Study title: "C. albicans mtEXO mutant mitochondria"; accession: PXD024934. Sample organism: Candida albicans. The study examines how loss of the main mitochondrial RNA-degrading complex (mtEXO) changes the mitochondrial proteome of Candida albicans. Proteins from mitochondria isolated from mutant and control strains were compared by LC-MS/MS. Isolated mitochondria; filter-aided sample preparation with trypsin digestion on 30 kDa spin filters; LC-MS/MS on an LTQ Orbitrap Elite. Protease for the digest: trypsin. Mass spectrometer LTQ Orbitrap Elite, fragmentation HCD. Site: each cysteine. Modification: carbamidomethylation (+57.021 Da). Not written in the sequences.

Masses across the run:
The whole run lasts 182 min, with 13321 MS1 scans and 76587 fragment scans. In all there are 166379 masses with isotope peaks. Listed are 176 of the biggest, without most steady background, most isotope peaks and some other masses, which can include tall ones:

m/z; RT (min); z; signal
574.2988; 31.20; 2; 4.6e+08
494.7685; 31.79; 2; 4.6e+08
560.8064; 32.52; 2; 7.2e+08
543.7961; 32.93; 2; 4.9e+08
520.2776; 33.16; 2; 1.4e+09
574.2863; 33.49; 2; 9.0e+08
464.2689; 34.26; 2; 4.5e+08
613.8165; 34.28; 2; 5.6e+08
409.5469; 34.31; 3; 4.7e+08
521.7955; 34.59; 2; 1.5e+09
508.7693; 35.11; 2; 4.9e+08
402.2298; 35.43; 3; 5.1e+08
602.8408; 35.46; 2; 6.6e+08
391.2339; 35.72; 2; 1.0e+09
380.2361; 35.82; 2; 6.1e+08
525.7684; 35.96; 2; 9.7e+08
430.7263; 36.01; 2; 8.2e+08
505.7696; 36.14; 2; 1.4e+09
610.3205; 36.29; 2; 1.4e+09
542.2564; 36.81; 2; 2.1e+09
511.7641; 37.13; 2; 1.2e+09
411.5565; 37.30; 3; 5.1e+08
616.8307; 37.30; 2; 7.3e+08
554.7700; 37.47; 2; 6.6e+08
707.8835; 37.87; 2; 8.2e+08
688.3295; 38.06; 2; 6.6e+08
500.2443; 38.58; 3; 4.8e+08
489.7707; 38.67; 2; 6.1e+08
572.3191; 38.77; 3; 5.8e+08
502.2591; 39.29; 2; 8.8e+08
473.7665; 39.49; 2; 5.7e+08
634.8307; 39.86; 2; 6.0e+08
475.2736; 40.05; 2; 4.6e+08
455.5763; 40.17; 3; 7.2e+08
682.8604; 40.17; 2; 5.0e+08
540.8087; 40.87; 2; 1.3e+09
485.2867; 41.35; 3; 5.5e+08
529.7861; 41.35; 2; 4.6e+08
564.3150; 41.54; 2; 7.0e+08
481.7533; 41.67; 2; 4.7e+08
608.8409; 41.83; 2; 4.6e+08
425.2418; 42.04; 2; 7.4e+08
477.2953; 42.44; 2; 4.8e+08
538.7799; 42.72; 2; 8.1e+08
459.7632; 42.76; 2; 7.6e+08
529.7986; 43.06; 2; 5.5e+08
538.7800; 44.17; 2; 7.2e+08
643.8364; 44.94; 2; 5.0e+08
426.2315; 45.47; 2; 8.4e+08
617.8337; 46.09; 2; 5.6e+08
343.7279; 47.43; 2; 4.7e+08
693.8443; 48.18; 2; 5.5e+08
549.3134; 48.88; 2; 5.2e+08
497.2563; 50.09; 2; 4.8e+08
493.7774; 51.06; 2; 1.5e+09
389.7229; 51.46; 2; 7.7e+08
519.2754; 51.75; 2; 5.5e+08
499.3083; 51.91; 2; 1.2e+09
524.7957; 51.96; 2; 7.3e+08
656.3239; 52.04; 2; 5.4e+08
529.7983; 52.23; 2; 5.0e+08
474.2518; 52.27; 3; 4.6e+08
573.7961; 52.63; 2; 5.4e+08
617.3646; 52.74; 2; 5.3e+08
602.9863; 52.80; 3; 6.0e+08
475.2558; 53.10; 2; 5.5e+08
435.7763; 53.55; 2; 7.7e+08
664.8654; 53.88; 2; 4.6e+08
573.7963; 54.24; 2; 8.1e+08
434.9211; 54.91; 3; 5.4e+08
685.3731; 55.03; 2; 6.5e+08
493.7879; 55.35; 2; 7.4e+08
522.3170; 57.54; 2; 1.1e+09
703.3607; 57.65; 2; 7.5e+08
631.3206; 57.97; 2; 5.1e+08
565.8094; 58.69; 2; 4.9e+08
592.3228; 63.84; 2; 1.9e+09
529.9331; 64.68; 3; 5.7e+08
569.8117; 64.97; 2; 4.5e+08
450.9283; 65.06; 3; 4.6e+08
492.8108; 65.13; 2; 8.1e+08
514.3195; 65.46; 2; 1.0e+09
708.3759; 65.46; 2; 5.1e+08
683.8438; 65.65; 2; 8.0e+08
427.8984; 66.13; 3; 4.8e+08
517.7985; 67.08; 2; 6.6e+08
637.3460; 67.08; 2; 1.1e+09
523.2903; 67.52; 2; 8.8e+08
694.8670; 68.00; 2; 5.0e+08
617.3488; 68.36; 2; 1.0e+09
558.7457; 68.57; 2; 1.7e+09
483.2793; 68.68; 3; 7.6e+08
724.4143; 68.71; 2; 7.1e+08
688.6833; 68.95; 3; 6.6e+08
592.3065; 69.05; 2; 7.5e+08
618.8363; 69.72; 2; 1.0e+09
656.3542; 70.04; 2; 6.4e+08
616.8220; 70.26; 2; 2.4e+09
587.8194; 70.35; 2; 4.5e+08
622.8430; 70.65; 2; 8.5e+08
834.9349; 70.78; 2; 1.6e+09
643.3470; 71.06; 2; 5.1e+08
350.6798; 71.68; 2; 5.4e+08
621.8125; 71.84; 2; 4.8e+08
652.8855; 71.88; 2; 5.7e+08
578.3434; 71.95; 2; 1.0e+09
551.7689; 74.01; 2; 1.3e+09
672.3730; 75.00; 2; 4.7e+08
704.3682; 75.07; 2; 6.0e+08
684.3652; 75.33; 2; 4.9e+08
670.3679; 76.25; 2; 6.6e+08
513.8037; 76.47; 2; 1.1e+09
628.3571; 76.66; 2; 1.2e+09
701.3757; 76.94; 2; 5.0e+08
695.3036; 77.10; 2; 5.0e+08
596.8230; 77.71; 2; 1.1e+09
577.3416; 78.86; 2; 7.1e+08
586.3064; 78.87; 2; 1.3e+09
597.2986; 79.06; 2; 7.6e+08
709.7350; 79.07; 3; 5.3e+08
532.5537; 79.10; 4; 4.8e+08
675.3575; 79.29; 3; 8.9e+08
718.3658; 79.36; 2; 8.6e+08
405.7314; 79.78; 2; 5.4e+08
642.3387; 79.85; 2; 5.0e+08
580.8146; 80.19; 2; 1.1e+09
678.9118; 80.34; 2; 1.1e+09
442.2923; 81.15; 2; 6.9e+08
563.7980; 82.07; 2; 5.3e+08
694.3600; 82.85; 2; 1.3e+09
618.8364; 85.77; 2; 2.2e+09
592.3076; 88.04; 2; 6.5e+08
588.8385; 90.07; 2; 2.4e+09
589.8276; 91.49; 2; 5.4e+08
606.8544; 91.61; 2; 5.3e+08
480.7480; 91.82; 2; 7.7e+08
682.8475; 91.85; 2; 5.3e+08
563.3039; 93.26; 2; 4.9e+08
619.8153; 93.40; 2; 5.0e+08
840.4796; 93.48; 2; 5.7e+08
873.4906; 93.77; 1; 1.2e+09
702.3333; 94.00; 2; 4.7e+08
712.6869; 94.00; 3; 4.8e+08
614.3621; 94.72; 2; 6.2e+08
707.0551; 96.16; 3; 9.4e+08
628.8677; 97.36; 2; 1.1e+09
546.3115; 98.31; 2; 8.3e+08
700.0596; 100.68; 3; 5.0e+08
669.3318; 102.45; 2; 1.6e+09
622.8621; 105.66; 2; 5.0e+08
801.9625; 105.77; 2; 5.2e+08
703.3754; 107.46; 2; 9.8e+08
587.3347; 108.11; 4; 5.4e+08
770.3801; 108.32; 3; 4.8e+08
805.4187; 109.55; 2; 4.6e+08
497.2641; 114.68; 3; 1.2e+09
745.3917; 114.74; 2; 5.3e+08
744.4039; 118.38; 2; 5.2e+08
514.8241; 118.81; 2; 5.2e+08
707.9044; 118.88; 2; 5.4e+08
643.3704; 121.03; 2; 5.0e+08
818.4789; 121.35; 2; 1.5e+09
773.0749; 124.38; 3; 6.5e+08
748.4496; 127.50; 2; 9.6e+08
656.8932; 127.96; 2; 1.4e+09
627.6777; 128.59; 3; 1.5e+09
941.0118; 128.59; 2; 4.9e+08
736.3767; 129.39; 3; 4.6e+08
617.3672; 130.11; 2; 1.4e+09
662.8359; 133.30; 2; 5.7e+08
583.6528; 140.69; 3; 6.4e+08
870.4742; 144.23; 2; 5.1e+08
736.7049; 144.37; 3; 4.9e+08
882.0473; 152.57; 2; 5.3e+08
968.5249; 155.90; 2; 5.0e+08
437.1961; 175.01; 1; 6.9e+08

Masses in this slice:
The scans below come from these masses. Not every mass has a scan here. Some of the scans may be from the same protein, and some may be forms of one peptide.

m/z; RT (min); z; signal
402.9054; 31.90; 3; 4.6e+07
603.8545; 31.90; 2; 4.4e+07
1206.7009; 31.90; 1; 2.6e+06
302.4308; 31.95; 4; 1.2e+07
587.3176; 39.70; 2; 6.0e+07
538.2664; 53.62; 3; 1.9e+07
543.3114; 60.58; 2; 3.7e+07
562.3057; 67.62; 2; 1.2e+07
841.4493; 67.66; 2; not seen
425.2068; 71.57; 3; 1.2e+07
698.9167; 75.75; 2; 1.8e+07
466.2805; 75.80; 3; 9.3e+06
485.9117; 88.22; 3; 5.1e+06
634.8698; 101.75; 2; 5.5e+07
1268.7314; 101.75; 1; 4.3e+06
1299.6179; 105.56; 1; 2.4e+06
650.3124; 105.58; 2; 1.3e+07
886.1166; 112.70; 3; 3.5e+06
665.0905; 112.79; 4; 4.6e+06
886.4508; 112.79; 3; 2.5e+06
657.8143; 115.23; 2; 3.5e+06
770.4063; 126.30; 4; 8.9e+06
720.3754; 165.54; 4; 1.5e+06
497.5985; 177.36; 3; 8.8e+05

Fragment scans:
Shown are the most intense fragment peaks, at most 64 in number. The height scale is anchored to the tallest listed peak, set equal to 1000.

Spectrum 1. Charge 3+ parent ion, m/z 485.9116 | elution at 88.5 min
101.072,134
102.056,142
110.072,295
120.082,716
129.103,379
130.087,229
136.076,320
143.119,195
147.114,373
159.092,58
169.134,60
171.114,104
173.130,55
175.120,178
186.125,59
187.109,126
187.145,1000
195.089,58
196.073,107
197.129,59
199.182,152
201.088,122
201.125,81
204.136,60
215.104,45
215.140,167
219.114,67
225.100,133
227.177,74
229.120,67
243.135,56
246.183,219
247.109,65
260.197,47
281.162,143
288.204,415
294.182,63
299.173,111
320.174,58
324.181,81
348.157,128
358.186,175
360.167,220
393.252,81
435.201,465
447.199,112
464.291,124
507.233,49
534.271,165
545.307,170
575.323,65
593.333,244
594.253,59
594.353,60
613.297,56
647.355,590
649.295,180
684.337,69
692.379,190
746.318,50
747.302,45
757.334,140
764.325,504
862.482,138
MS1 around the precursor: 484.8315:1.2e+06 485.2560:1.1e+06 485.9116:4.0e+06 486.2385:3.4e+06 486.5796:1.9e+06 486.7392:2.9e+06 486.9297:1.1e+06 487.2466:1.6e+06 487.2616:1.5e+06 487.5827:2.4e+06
Candidate: RYDVDDVEAFVK
Assignment confidence: 0.99
Source protein: Mitochondrial 54S ribosomal protein IMG1 (CAALFM_C501050CA, A0A1D8PN49)
Fragment assignments: E immonium 102.056, F immonium 120.082, y1-H2O 129.103, y1-NH3 130.087, Y immonium 136.076, y1 147.114, y3 2+ 197.129, y2 246.183, b2 320.174, int EAF 348.157, y3 393.252, b3 435.201, y4 464.291, b4 534.271, y5-H2O 575.323, y5 593.333, b5 649.295, b6-H2O 746.318, b6-NH3 747.302, b6 764.325

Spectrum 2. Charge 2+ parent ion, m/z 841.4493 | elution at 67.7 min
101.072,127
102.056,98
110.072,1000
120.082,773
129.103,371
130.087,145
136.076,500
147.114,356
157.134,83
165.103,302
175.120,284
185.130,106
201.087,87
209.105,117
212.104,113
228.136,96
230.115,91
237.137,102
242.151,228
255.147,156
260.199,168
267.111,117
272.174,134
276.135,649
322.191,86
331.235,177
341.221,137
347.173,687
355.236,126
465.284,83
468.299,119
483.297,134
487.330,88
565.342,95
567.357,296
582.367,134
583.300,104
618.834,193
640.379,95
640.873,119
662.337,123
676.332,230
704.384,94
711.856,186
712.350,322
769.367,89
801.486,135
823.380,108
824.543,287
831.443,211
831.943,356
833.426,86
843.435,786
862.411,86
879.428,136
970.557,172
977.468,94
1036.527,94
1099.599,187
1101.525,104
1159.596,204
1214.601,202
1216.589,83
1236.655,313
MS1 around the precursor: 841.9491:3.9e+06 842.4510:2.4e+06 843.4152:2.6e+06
Candidate: FQAVHEFQNLHAIK
Assignment confidence: 0.99
Source protein: Glycogen [starch] synthase (GSY1, Q5A850)
Fragment assignments: Q immonium 101.072, E immonium 102.056, H immonium 110.072, F immonium 120.082, y1-H2O 129.103, y1-NH3 130.087, y1 147.114, int AI-CO 157.134, int AI 185.130, int HA 209.105, int NL 228.136, int VH 237.137, y2 260.199, int HE 267.111, b2 276.135, int LHA 322.191, y3 331.235, b3 347.173, y4 468.299, b5 583.300, y10 2+ 618.834, b11 2+ 676.332, b12 2+ 711.856, b6 712.350, y8 970.557, y9 1099.599, b9 1101.525, b10 1214.601, y10 1236.655

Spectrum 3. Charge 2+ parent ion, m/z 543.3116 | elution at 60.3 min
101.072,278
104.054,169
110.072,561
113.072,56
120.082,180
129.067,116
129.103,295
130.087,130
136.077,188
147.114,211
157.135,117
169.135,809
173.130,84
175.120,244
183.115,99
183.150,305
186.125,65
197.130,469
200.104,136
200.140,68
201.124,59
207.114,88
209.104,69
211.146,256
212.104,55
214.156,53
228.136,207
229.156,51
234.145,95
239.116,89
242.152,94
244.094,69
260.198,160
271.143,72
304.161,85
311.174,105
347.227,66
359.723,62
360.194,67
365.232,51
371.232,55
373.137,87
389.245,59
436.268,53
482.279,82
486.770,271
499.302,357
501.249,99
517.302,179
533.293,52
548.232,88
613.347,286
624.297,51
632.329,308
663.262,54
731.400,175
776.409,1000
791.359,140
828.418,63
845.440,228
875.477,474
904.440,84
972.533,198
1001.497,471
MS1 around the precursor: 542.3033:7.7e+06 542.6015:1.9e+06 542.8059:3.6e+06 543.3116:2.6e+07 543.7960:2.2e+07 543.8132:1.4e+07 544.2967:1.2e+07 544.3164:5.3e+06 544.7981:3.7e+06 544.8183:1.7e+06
Candidate: IPVYNPNIR
Assignment confidence: 0.99
Source protein: Mitochondrial 54S ribosomal protein IMG1 (CAALFM_C501050CA, A0A1D8PN49)
Fragment assignments: Y immonium 136.077, y1 175.120, a2 183.150, b2 211.146, int PVY 360.194, y4-NH3 482.279, y8 2+ 486.770, y4 499.302, y5 613.347, y6 776.409, y7 875.477, y8 972.533
Another precursor seems to contribute: GALNVDGAELK [z=2] - b2 129.067, y1 147.114, b3 242.152, y2 260.198, y3 389.245, y5 517.302, y6 632.329, y7 731.400, y8 845.440

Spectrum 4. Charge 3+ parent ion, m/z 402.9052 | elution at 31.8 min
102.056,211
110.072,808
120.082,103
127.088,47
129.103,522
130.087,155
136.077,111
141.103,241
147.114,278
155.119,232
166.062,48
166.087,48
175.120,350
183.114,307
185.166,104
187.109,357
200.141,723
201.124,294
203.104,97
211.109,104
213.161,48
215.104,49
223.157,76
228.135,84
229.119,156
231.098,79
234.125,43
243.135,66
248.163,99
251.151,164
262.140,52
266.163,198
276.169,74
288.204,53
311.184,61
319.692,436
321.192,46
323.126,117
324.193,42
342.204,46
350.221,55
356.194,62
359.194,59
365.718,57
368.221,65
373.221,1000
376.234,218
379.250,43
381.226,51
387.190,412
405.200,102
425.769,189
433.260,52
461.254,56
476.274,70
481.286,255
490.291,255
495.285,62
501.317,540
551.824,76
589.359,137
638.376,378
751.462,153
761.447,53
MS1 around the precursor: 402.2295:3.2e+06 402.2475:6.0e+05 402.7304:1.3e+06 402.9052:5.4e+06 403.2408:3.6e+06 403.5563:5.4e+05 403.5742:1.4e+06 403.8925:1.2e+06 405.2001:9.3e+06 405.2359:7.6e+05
Candidate: NIEVLHKPTR
Assignment confidence: 0.99
Source protein: Mitochondrial 54S ribosomal protein IMG1 (CAALFM_C501050CA, A0A1D8PN49)
Fragment assignments: E immonium 102.056, H immonium 110.072, y1 175.120, int VL-CO 185.166, a2 200.141, int EV-CO 201.124, b2-NH3 211.109, int VL 213.161, int LH-CO 223.157, b2 228.135, int EV 229.119, int IE 243.135, int LH 251.151, int HK 266.163, y2 276.169, y5 2+ 319.692, int IEV-H2O 324.193, int IEV 342.204, int VLH 350.221, y3-NH3 356.194, y3 373.221, y6 2+ 376.234, int LHK 379.250, y7 2+ 425.769, y8-H2O 2+ 481.286, y8 2+ 490.291, y4 501.317, y5 638.376, y6 751.462

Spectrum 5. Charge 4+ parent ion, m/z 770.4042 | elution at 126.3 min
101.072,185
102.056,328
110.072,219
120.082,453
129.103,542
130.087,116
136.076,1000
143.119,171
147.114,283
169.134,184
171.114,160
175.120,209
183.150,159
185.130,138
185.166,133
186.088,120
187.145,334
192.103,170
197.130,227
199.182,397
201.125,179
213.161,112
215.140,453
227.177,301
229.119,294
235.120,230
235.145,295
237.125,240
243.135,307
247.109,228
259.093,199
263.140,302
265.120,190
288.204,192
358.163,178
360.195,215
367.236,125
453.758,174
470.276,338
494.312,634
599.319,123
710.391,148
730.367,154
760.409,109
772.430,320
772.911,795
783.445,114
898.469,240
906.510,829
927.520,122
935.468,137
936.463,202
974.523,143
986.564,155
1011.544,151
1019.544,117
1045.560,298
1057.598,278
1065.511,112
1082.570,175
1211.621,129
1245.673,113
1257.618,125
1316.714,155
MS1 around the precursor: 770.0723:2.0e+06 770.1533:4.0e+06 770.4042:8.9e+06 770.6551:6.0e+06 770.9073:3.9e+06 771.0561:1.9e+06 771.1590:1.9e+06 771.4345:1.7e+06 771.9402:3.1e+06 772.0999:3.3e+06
Candidate: YTLLGPLHYDSAQIEVEELPVTDPHIK picked at isotope +1
Assignment confidence: 0.60
Source protein: Glycogen [starch] synthase (GSY1, Q5A850), if the peptide is right
Fragment assignments: Q immonium 101.072, E immonium 102.056, H immonium 110.072, y1-H2O 129.103, y1-NH3 130.087, Y immonium 136.076, y1 147.114, a2 237.125, b2-H2O 247.109, b2 265.120, int EVE 358.163, b3-H2O 360.195, y8 2+ 453.758, y4 494.312, y6 710.391, b13 2+ 730.367, y8 906.510

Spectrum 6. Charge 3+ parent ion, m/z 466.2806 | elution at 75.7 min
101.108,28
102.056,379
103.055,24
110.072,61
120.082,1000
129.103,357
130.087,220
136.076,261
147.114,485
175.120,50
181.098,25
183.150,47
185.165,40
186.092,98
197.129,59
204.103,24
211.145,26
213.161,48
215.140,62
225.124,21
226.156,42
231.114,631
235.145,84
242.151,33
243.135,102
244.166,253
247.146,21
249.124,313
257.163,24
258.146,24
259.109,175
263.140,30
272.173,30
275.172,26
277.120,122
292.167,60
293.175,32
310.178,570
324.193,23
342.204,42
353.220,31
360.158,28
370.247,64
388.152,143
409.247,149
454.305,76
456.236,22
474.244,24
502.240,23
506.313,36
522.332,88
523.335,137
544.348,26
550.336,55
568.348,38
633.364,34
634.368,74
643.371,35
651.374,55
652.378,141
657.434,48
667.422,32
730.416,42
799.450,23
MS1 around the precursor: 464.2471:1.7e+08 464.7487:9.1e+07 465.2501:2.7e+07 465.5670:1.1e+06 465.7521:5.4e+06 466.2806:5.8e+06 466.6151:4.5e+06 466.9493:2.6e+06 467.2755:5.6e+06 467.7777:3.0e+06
Candidate: KQLPTVFEPLPK
Assignment confidence: 0.99
Source protein: Mitochondrial 54S ribosomal protein IMG1 (CAALFM_C501050CA, A0A1D8PN49)
Fragment assignments: a1 101.108, E immonium 102.056, F immonium 120.082, y1-H2O 129.103, y1-NH3 130.087, y1 147.114, y2-H2O 226.156, y2 244.166, b2 257.163, b3-NH3 353.220, b3 370.247, y4 454.305, b5-H2O 550.336, b5 568.348, b6 667.422, y6 730.416

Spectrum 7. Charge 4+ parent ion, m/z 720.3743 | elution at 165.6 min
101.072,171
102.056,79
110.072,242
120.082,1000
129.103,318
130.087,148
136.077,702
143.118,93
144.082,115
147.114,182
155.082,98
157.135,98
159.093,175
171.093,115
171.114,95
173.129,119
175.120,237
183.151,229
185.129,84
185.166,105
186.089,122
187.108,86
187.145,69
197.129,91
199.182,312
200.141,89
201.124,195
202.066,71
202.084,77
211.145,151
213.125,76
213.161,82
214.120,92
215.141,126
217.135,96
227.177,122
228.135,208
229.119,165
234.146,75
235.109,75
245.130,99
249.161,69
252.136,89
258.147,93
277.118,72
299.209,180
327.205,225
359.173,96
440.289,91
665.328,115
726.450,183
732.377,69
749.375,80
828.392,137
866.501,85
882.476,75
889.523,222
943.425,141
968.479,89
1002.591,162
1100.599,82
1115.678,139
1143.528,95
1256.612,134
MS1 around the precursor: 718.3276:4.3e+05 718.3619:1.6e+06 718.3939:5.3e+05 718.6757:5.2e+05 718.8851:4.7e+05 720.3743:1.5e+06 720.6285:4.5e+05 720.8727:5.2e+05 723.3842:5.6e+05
Candidate: IIFHPEFLNANNPILSLDYDEFVR picked at isotope +2
Assignment confidence: 0.55
Close rivals: IIFHPEFLNAN[Deamidated]NPILSLDYDEFVR picked at isotope +1 (0.15); IIFHPEFLN[Deamidated]ANNPILSLDYDEFVR picked at isotope +1 (0.10); IIFHPEFLNANN[Deamidated]PILSLDYDEFVR picked at isotope +1 (0.10)
Deamidation and a 13C precursor both add about 1 Da.
Source protein: Glycogen [starch] synthase (GSY1, Q5A850)
Fragment assignments (top candidate): E immonium 102.056, H immonium 110.072, F immonium 120.082, Y immonium 136.077, y1 175.120, a2 199.182, b2 227.177, y5 665.328, y6 828.392, y7 943.425, y9 1143.528, y10 1256.612

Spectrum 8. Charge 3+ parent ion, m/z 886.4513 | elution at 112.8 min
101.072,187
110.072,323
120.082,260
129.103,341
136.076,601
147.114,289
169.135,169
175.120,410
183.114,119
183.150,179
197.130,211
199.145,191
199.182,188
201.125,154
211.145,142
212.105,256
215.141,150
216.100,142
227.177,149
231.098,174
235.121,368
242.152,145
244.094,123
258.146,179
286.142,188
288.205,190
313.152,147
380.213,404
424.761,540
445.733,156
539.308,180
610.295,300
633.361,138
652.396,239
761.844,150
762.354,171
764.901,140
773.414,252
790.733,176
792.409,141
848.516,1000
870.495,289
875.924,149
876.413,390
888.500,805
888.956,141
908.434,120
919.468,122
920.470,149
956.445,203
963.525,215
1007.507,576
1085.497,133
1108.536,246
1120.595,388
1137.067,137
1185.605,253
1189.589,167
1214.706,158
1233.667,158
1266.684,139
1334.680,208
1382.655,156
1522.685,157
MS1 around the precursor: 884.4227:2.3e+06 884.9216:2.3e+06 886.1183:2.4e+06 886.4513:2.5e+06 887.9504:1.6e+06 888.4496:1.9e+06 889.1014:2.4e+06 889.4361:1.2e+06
Candidate: DGLPPIVTHNMVDDSTDPVLNHIR picked at isotope +2
Assignment confidence: 0.90
Source protein: Glycogen [starch] synthase (GSY1, Q5A850)
Fragment assignments: H immonium 110.072, y1 175.120, a3 258.146, b3 286.142, y2 288.205, y7 2+ 424.761, y4 539.308, y5 652.396, y21 3+ 790.733, y7 848.516, y21 2+ 1185.605

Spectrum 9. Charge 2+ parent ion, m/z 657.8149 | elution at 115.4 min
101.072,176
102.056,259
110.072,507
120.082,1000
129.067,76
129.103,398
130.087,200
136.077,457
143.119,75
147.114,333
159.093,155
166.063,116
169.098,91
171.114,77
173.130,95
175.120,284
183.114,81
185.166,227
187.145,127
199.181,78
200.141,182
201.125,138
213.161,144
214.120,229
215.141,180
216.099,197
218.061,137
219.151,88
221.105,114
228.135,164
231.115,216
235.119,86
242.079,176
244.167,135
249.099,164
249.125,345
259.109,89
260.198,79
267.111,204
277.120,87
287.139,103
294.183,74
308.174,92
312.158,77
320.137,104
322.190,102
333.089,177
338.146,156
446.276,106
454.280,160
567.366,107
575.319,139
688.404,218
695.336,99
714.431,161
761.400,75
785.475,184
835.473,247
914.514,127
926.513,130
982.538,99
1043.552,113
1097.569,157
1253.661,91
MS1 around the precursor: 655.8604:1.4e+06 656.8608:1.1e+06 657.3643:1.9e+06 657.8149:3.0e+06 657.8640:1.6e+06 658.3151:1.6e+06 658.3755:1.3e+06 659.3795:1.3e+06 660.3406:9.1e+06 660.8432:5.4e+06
Candidate: GCDFFIESLAR
Assignment confidence: 0.99
Source protein: Glycogen [starch] synthase (GSY1, Q5A850)
Fragment assignments: E immonium 102.056, F immonium 120.082, y1 175.120, b2 218.061, b3 333.089, y4 446.276, y5 575.319, y6 688.404, y7 835.473, y8 982.538, y9 1097.569

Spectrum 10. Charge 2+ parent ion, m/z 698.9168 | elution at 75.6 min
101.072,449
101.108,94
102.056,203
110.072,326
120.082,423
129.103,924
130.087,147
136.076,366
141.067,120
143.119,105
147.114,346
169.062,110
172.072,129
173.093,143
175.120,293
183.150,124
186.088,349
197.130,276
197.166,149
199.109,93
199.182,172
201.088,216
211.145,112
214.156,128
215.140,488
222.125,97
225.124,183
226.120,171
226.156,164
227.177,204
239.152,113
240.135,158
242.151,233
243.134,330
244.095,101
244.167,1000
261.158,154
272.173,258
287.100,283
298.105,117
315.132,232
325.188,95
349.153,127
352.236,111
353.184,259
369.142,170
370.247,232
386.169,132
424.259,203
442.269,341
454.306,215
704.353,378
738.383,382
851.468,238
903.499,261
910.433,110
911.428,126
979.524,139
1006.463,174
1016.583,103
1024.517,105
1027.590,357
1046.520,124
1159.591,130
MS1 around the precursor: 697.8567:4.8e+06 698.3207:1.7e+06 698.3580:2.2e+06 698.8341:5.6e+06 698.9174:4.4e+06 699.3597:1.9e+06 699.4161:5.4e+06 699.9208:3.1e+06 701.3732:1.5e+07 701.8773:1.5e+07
Same neutral mass as scan 6, in a different charge state and at about the same time. Recurring here: scan 6's b3, y1, y2 and y4.
Candidate: KQLPTVFEPLPK
Assignment confidence: 0.90
Source protein: Mitochondrial 54S ribosomal protein IMG1 (CAALFM_C501050CA, A0A1D8PN49)
Fragment assignments: Q immonium 101.072, a1 101.108, E immonium 102.056, F immonium 120.082, y1-H2O 129.103, y1-NH3 130.087, y1 147.114, y2-H2O 226.156, b2-H2O 239.152, b2-NH3 240.135, y2 244.167, b3-H2O 352.236, b3 370.247, y4 454.306, y9 1027.590
Another precursor seems to contribute: GNDMQIGTYIER [z=2] - b2 172.072, y1 175.120, b3 287.100, y6 738.383, y7 851.468, y8 979.524

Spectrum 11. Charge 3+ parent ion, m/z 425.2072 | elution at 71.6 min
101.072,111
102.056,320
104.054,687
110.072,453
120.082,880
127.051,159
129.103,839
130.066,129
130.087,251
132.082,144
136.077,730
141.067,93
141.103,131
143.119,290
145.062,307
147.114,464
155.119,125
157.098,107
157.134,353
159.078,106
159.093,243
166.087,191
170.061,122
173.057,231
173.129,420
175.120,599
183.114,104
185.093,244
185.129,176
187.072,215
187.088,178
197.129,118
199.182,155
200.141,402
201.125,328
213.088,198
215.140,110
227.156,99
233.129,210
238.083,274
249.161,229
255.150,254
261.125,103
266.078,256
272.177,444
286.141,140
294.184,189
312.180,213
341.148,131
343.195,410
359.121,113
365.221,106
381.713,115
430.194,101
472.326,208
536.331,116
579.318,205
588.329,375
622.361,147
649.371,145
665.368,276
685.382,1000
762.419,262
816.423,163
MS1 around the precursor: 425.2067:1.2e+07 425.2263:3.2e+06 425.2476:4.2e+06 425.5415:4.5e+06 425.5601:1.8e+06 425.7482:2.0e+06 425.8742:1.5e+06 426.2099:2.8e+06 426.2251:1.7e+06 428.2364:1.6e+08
Candidate: N[Deamidated]GEGVMPYLHR
Assignment confidence: 0.98
Source protein: Mitochondrial 54S ribosomal protein IMG1 (CAALFM_C501050CA, A0A1D8PN49)
Fragment assignments: E immonium 102.056, M immonium 104.054, H immonium 110.072, Y immonium 136.077, a2 145.062, b2 173.057, y1 175.120, int EGV 286.141, y2 312.180, y5 2+ 343.195, b4 359.121, y4 588.329, y5 685.382, y6 816.423

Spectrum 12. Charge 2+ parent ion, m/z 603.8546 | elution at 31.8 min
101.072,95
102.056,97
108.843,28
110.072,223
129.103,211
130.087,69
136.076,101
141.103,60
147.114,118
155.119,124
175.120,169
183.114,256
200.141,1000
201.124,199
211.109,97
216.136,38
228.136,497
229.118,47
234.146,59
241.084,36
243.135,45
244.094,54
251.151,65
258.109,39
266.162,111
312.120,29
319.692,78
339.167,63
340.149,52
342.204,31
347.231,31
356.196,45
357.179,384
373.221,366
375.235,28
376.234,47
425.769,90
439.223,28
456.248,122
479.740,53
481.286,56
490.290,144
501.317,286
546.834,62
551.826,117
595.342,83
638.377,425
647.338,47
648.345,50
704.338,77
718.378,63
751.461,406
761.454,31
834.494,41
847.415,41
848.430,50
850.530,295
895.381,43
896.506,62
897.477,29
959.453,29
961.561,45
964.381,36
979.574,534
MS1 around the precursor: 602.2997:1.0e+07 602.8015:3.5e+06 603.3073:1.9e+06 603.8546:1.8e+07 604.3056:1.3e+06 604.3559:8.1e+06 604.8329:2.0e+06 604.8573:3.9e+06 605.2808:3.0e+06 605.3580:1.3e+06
The same neutral mass as scan 4, in a different charge state and at about the same time. The peaks in common include scan 4's y3, y4, y5, y5 2+, y6, y6 2+, y7 2+ and y8 2+.
Candidate: NIEVLHKPTR
Assignment confidence: 0.99
Source protein: Mitochondrial 54S ribosomal protein IMG1 (CAALFM_C501050CA, A0A1D8PN49)
Fragment assignments: E immonium 102.056, H immonium 110.072, y1 175.120, a2 200.141, b2-NH3 211.109, b2 228.136, int IE 243.135, int LH 251.151, int HK 266.162, y5 2+ 319.692, b3-H2O 339.167, b3-NH3 340.149, int IEV 342.204, y3-NH3 356.196, b3 357.179, y3 373.221, y6 2+ 376.234, y7 2+ 425.769, b4-NH3 439.223, b4 456.248, y8-H2O 2+ 481.286, y8 2+ 490.290, y4 501.317, y9 2+ 546.834, precursor-NH3 2+ 595.342, y5 638.377, y6 751.461, b7 834.494, y7 850.530, y8-H2O 961.561, y8 979.574
Another precursor seems to contribute: EVQEAANDLSK [z=2] - y1 147.114, b2 229.118, y2 234.146, y3 347.231, y6 647.338, y7 718.378, y8 847.415

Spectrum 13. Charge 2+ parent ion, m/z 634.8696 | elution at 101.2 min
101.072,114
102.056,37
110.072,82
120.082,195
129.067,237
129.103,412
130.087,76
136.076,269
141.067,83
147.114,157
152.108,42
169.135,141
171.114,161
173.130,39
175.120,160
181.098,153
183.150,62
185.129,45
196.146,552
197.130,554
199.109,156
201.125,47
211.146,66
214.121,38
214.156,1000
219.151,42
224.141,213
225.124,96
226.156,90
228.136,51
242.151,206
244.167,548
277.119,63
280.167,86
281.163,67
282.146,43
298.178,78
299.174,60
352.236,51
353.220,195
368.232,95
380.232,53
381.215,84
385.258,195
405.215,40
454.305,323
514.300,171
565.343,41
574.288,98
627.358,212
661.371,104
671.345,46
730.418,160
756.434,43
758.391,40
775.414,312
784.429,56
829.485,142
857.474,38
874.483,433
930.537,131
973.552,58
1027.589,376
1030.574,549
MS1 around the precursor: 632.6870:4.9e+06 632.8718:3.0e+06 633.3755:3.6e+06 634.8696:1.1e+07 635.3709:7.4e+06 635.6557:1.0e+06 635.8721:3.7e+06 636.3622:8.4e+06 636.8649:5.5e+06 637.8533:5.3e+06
Relative to scan 10, this peptide measures about 128.09 Da lighter. Recurring here: that scan's y1, y2, y4 and y9. Shifted by that mass: scan 10's b3 to 242.151 (b2 here).
Candidate: QLPTVFEPLPK
Assignment confidence: 0.99
Source protein: Mitochondrial 54S ribosomal protein IMG1 (CAALFM_C501050CA, A0A1D8PN49)
Fragment assignments: a1 101.072, E immonium 102.056, F immonium 120.082, y1-H2O 129.103, y1-NH3 130.087, y1 147.114, a2 214.156, b2-H2O 224.141, b2-NH3 225.124, y2-H2O 226.156, b2 242.151, y2 244.167, int PTV-H2O 280.167, int PTV 298.178, y4 454.305, y9 2+ 514.300, y5-H2O 565.343, int PTVFE 574.288, int PTVFEP 671.345, y6 730.418, y7 829.485, y8 930.537, y9 1027.589

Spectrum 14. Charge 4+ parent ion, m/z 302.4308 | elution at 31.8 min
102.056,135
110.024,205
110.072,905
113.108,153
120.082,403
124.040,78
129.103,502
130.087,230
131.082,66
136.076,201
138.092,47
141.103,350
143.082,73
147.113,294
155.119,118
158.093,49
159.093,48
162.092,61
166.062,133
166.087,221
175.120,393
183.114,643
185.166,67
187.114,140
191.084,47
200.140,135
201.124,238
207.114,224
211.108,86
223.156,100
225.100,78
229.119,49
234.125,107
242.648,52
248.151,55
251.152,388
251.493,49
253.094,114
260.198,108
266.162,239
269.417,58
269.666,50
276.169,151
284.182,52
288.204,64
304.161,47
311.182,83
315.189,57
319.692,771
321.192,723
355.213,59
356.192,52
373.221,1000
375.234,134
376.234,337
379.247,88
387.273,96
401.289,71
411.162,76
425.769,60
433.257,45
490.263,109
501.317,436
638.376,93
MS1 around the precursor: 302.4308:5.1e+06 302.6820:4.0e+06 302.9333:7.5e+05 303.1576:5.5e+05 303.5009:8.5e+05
The same neutral mass as scan 4, in a different charge state and at about the same time. Shared peaks include scan 4's y1, y2, y3, y4, y5, y5 2+, y6 2+ and y7 2+.
Candidate: NIEVLHKPTR
Assignment confidence: 0.99
Source protein: Mitochondrial 54S ribosomal protein IMG1 (CAALFM_C501050CA, A0A1D8PN49)
Fragment assignments: E immonium 102.056, H immonium 110.072, y1-NH3 158.093, y1 175.120, y3 2+ 187.114, a2 200.140, b2-NH3 211.108, y4-NH3 2+ 242.648, y2 276.169, y7 3+ 284.182, b8 3+ 311.182, y5 2+ 319.692, y3-H2O 355.213, y3-NH3 356.192, y3 373.221, y6 2+ 376.234, int LHK 379.247, y7 2+ 425.769, y4 501.317, y5 638.376

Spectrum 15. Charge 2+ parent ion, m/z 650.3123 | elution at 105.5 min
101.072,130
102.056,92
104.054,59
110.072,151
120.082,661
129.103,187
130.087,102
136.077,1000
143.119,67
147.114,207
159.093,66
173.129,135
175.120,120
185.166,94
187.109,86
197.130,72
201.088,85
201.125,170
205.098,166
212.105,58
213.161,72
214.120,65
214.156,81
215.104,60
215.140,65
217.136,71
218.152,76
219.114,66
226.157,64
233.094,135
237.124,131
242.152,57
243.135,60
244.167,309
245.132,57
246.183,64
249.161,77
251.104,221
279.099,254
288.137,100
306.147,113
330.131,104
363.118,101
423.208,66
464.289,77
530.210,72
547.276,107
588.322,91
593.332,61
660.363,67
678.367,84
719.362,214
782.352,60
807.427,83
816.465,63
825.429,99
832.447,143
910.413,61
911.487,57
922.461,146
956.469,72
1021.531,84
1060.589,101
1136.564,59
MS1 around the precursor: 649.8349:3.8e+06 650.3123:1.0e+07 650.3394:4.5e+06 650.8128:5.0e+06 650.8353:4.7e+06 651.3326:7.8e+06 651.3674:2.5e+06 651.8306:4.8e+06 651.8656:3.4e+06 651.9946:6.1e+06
Compared with scan 1, this peptide measures about 156.10 Da lighter. Shared peaks include scan 1's y1, y2, y4 and y5. Shifted by that mass: scan 1's b3 to 279.099 (b2 here).
Candidate: YDVDDVEAFVK
Assignment confidence: 0.99
Source protein: Mitochondrial 54S ribosomal protein IMG1 (CAALFM_C501050CA, A0A1D8PN49)
Fragment assignments: E immonium 102.056, F immonium 120.082, y1-H2O 129.103, y1-NH3 130.087, Y immonium 136.077, y1 147.114, y2 246.183, a2 251.104, b2 279.099, int DVD 330.131, y4 464.289, y5 593.332, y7 807.427, y8 922.461, y9 1021.531, y10 1136.564
Another precursor seems to contribute: FGTYIMACLPK [z=2] - b2 205.098, y2 244.167, b3 306.147, y5 588.322, y6 719.362, y7 832.447

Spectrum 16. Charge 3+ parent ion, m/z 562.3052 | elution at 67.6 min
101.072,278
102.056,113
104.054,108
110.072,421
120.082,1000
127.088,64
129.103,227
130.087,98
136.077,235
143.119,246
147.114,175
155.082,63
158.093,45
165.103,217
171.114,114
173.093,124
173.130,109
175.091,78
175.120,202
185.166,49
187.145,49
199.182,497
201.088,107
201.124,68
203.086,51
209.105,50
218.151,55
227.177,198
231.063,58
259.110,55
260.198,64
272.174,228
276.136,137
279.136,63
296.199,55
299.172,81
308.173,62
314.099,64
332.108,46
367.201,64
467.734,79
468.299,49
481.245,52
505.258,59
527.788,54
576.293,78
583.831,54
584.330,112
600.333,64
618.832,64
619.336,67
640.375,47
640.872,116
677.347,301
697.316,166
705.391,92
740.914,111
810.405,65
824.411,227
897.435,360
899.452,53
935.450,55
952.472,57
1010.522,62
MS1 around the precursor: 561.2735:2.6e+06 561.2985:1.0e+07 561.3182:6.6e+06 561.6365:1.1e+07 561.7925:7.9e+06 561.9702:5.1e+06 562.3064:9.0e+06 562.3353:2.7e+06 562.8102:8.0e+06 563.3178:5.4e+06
Candidate: FQAVHEFQNLHAIK picked at isotope +3
Assignment confidence: 0.80
Source protein: Glycogen [starch] synthase (GSY1, Q5A850), if the peptide is right
Fragment assignments: Q immonium 101.072, E immonium 102.056, H immonium 110.072, F immonium 120.082, y1-H2O 129.103, y1-NH3 130.087, y1 147.114, b2-NH3 259.110, y2 260.198, b2 276.136, int QAV 299.172, int AVH 308.173, y4 468.299, y10 2+ 618.832, y10 2+ M+1 619.336

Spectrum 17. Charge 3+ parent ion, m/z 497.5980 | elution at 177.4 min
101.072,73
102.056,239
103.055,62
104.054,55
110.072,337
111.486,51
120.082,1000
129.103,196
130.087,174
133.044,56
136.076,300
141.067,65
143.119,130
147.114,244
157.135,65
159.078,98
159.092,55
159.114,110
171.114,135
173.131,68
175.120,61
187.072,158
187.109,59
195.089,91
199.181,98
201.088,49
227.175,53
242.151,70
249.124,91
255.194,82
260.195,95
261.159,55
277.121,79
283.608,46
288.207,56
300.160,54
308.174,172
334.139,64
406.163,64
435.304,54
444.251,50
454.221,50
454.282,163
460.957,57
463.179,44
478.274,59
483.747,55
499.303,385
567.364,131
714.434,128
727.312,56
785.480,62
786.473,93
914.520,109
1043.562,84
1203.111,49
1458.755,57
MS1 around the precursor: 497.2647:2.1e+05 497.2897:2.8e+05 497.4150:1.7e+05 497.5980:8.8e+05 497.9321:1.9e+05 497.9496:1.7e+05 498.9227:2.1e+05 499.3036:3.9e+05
Candidate: not identified

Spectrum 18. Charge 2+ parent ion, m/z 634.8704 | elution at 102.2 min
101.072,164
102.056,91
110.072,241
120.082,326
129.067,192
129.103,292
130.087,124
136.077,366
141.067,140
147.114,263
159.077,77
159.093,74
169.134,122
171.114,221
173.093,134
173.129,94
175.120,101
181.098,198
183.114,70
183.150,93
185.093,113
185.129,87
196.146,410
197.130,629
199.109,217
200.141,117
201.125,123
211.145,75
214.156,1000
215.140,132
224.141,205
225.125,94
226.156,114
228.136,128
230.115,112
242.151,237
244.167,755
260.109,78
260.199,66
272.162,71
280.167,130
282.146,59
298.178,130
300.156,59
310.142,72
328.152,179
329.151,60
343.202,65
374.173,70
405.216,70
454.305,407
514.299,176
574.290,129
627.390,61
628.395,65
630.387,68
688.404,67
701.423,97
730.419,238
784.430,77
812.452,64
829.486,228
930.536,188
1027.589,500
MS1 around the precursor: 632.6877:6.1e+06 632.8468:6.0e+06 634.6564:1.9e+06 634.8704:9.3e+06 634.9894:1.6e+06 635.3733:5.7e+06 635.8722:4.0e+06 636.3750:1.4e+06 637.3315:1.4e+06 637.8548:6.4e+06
Same precursor as scan 13. Recurring here: scan 13's y1, y2, y4, y6, y7, y8, y9 and y9 2+.
Candidate: QLPTVFEPLPK
Assignment confidence: 0.99
Source protein: Mitochondrial 54S ribosomal protein IMG1 (CAALFM_C501050CA, A0A1D8PN49)
Fragment assignments: a1 101.072, E immonium 102.056, F immonium 120.082, y1-H2O 129.103, y1-NH3 130.087, y1 147.114, int PT-CO 171.114, int TV-CO 173.129, int PT-H2O 181.098, int TV-H2O 183.114, int LP-CO 183.150, int PT 199.109, int TV 201.125, int LP 211.145, a2 214.156, b2-H2O 224.141, b2-NH3 225.125, y2-H2O 226.156, b2 242.151, y2 244.167, int PTV-H2O 280.167, int PTV 298.178, int FEP 374.173, y4 454.305, y9 2+ 514.299, int PTVFE 574.290, y6 730.419, y7 829.486, y8 930.536, y9 1027.589

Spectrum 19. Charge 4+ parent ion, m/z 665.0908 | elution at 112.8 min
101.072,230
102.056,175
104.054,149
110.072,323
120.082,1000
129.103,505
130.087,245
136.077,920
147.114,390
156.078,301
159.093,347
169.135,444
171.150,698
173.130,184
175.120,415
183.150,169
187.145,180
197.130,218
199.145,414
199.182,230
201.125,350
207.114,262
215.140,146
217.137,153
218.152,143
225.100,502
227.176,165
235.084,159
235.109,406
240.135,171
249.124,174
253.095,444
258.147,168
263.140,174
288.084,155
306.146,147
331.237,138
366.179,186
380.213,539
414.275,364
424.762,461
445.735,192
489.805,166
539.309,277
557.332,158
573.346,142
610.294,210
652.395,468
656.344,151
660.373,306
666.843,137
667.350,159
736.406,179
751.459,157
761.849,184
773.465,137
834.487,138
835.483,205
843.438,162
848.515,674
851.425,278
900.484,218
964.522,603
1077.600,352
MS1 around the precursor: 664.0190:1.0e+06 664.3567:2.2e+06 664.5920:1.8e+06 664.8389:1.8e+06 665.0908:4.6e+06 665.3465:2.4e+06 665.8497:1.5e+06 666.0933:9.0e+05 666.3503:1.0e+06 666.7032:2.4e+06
Candidate: DGLPPIVTHNMVDDSTDPVLNHIR picked at isotope +2
Assignment confidence: 0.60
Source protein: Glycogen [starch] synthase (GSY1, Q5A850), if the peptide is right
Fragment assignments: M immonium 104.054, H immonium 110.072, y1 175.120, a3 258.147, y7 2+ 424.762, y4 539.309, y5 652.395, y6 751.459, y7 848.515

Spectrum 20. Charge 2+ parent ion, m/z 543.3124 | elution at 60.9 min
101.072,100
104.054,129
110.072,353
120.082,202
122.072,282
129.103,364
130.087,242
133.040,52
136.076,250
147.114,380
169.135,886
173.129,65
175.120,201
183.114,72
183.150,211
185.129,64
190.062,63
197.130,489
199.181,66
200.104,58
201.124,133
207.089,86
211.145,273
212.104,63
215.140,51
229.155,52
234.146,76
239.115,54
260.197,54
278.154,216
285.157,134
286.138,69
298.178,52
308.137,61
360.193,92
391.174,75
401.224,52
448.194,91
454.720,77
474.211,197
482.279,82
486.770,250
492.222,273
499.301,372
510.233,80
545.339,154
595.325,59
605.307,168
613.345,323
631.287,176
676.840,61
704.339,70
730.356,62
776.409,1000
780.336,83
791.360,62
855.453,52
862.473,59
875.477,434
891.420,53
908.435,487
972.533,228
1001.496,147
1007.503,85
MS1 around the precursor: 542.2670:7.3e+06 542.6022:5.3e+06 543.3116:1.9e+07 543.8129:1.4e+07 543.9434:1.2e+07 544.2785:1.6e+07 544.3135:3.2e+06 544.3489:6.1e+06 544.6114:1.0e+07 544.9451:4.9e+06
Same precursor as scan 3. The peaks in common include scan 3's b2, y1, y4, y5, y6, y7, y8 and y8 2+.
Candidate: IPVYNPNIR
Assignment confidence: 0.99
Source protein: Mitochondrial 54S ribosomal protein IMG1 (CAALFM_C501050CA, A0A1D8PN49)
Fragment assignments: Y immonium 136.076, y1 175.120, a2 183.150, b2 211.145, int PVY 360.193, y4-NH3 482.279, y8 2+ 486.770, y4 499.301, y5 613.345, y6 776.409, y7 875.477, y8 972.533

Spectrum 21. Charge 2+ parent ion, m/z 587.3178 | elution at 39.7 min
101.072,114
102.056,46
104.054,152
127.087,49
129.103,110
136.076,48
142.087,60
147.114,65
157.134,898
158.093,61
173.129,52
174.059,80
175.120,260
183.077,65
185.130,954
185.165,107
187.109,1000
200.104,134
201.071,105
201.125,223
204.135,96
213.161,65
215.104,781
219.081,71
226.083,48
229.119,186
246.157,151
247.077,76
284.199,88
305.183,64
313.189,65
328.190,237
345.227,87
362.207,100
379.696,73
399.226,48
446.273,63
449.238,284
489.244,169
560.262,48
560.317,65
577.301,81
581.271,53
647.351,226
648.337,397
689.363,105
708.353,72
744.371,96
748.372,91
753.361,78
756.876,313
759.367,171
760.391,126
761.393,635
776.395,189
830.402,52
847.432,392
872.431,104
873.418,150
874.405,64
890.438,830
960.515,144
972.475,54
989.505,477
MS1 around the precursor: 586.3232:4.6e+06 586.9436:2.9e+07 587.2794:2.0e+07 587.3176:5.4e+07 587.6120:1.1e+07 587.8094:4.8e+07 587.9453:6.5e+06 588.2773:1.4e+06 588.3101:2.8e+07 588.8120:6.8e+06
Candidate: ALVENSNTGLR
Assignment confidence: 0.99
Source protein: Mitochondrial 54S ribosomal protein IMG1 (CAALFM_C501050CA, A0A1D8PN49)
Fragment assignments: E immonium 102.056, a2 157.134, y1-NH3 158.093, y1 175.120, b2 185.130, int LV-CO 185.165, int VE-CO 201.125, int LV 213.161, int VE 229.119, b3 284.199, y3 345.227, y4 446.273, y5 560.317, y6 647.351, y7-NH3 744.371, y7 761.393, y8-H2O 872.431, y8-NH3 873.418, y8 890.438, y9-NH3 972.475, y9 989.505

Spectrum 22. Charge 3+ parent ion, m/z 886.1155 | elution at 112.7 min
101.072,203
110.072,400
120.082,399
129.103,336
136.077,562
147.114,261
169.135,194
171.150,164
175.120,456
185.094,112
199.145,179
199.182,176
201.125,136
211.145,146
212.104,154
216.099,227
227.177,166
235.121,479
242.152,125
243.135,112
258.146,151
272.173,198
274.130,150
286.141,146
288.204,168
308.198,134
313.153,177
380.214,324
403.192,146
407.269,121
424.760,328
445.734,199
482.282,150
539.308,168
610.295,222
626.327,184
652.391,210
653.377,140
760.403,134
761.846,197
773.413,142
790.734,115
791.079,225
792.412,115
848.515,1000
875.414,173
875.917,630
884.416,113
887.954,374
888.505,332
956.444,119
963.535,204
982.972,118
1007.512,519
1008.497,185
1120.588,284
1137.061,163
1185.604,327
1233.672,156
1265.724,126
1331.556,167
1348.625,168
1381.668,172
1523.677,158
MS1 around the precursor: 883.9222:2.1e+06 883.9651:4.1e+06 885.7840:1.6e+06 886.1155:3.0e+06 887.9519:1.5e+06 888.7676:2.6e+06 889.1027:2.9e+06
Candidate: DGLPPIVTHNMVDDSTDPVLNHIR picked at isotope +1
Assignment confidence: 0.90
Source protein: Glycogen [starch] synthase (GSY1, Q5A850)
Fragment assignments: H immonium 110.072, y1 175.120, a3 258.146, b3 286.141, y2 288.204, int LPP 308.198, int PPIV 407.269, y7 2+ 424.760, y4 539.308, y5 652.391, y21 3+ 790.734, y7 848.515, y8 963.535, y21 2+ 1185.604, y12 1381.668

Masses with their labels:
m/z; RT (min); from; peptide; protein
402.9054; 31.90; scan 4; NIEVLHKPTR; Mitochondrial 54S ribosomal protein IMG1 (A0A1D8PN49)
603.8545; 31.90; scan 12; NIEVLHKPTR; Mitochondrial 54S ribosomal protein IMG1 (A0A1D8PN49)
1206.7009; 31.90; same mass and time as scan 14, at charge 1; NIEVLHKPTR; Mitochondrial 54S ribosomal protein IMG1 (A0A1D8PN49)
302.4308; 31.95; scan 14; NIEVLHKPTR; Mitochondrial 54S ribosomal protein IMG1 (A0A1D8PN49)
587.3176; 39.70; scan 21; ALVENSNTGLR; Mitochondrial 54S ribosomal protein IMG1 (A0A1D8PN49)
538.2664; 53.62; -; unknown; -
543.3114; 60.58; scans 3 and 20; IPVYNPNIR; Mitochondrial 54S ribosomal protein IMG1 (A0A1D8PN49)
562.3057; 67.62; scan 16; FQAVHEFQNLHAIK picked at isotope +3 (uncertain); GSY1, if the peptide is right
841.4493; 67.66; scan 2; FQAVHEFQNLHAIK; GSY1
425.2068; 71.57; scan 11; N[Deamidated]GEGVMPYLHR; Mitochondrial 54S ribosomal protein IMG1 (A0A1D8PN49)
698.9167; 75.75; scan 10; KQLPTVFEPLPK; Mitochondrial 54S ribosomal protein IMG1 (A0A1D8PN49)
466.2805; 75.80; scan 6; KQLPTVFEPLPK; Mitochondrial 54S ribosomal protein IMG1 (A0A1D8PN49)
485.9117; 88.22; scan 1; RYDVDDVEAFVK; Mitochondrial 54S ribosomal protein IMG1 (A0A1D8PN49)
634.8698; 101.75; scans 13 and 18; QLPTVFEPLPK; Mitochondrial 54S ribosomal protein IMG1 (A0A1D8PN49)
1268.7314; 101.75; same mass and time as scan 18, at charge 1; QLPTVFEPLPK; Mitochondrial 54S ribosomal protein IMG1 (A0A1D8PN49)
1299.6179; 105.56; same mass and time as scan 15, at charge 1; YDVDDVEAFVK; Mitochondrial 54S ribosomal protein IMG1 (A0A1D8PN49)
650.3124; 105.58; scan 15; YDVDDVEAFVK; Mitochondrial 54S ribosomal protein IMG1 (A0A1D8PN49)
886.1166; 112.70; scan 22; DGLPPIVTHNMVDDSTDPVLNHIR picked at isotope +1; GSY1
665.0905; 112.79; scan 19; DGLPPIVTHNMVDDSTDPVLNHIR picked at isotope +2 (uncertain); GSY1, if the peptide is right
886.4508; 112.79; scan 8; DGLPPIVTHNMVDDSTDPVLNHIR picked at isotope +2; GSY1
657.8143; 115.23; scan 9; GCDFFIESLAR; GSY1
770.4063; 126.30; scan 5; YTLLGPLHYDSAQIEVEELPVTDPHIK picked at isotope +1 (uncertain); GSY1, if the peptide is right
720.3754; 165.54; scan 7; IIFHPEFLNANNPILSLDYDEFVR picked at isotope +2 (uncertain); GSY1
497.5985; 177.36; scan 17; unknown; -

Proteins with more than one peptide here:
- Scans 1, 3, 4, 6, 10, 11, 12, 13, 14, 15, 18, 20 and 21: 8 peptides of Mitochondrial 54S ribosomal protein IMG1 (CAALFM_C501050CA, A0A1D8PN49). These scans cover residues 26-37, 40-50, 64-74, 122-140 and 155-166 of its 180 residues.
- Scans 2, 7, 8, 9 and 22: 4 peptides of Glycogen [starch] synthase (GSY1, Q5A850). These scans cover residues 267-280, 318-328, 427-450 and 464-487 of its 661 residues. Scans 5, 16 and 19 may belong here too.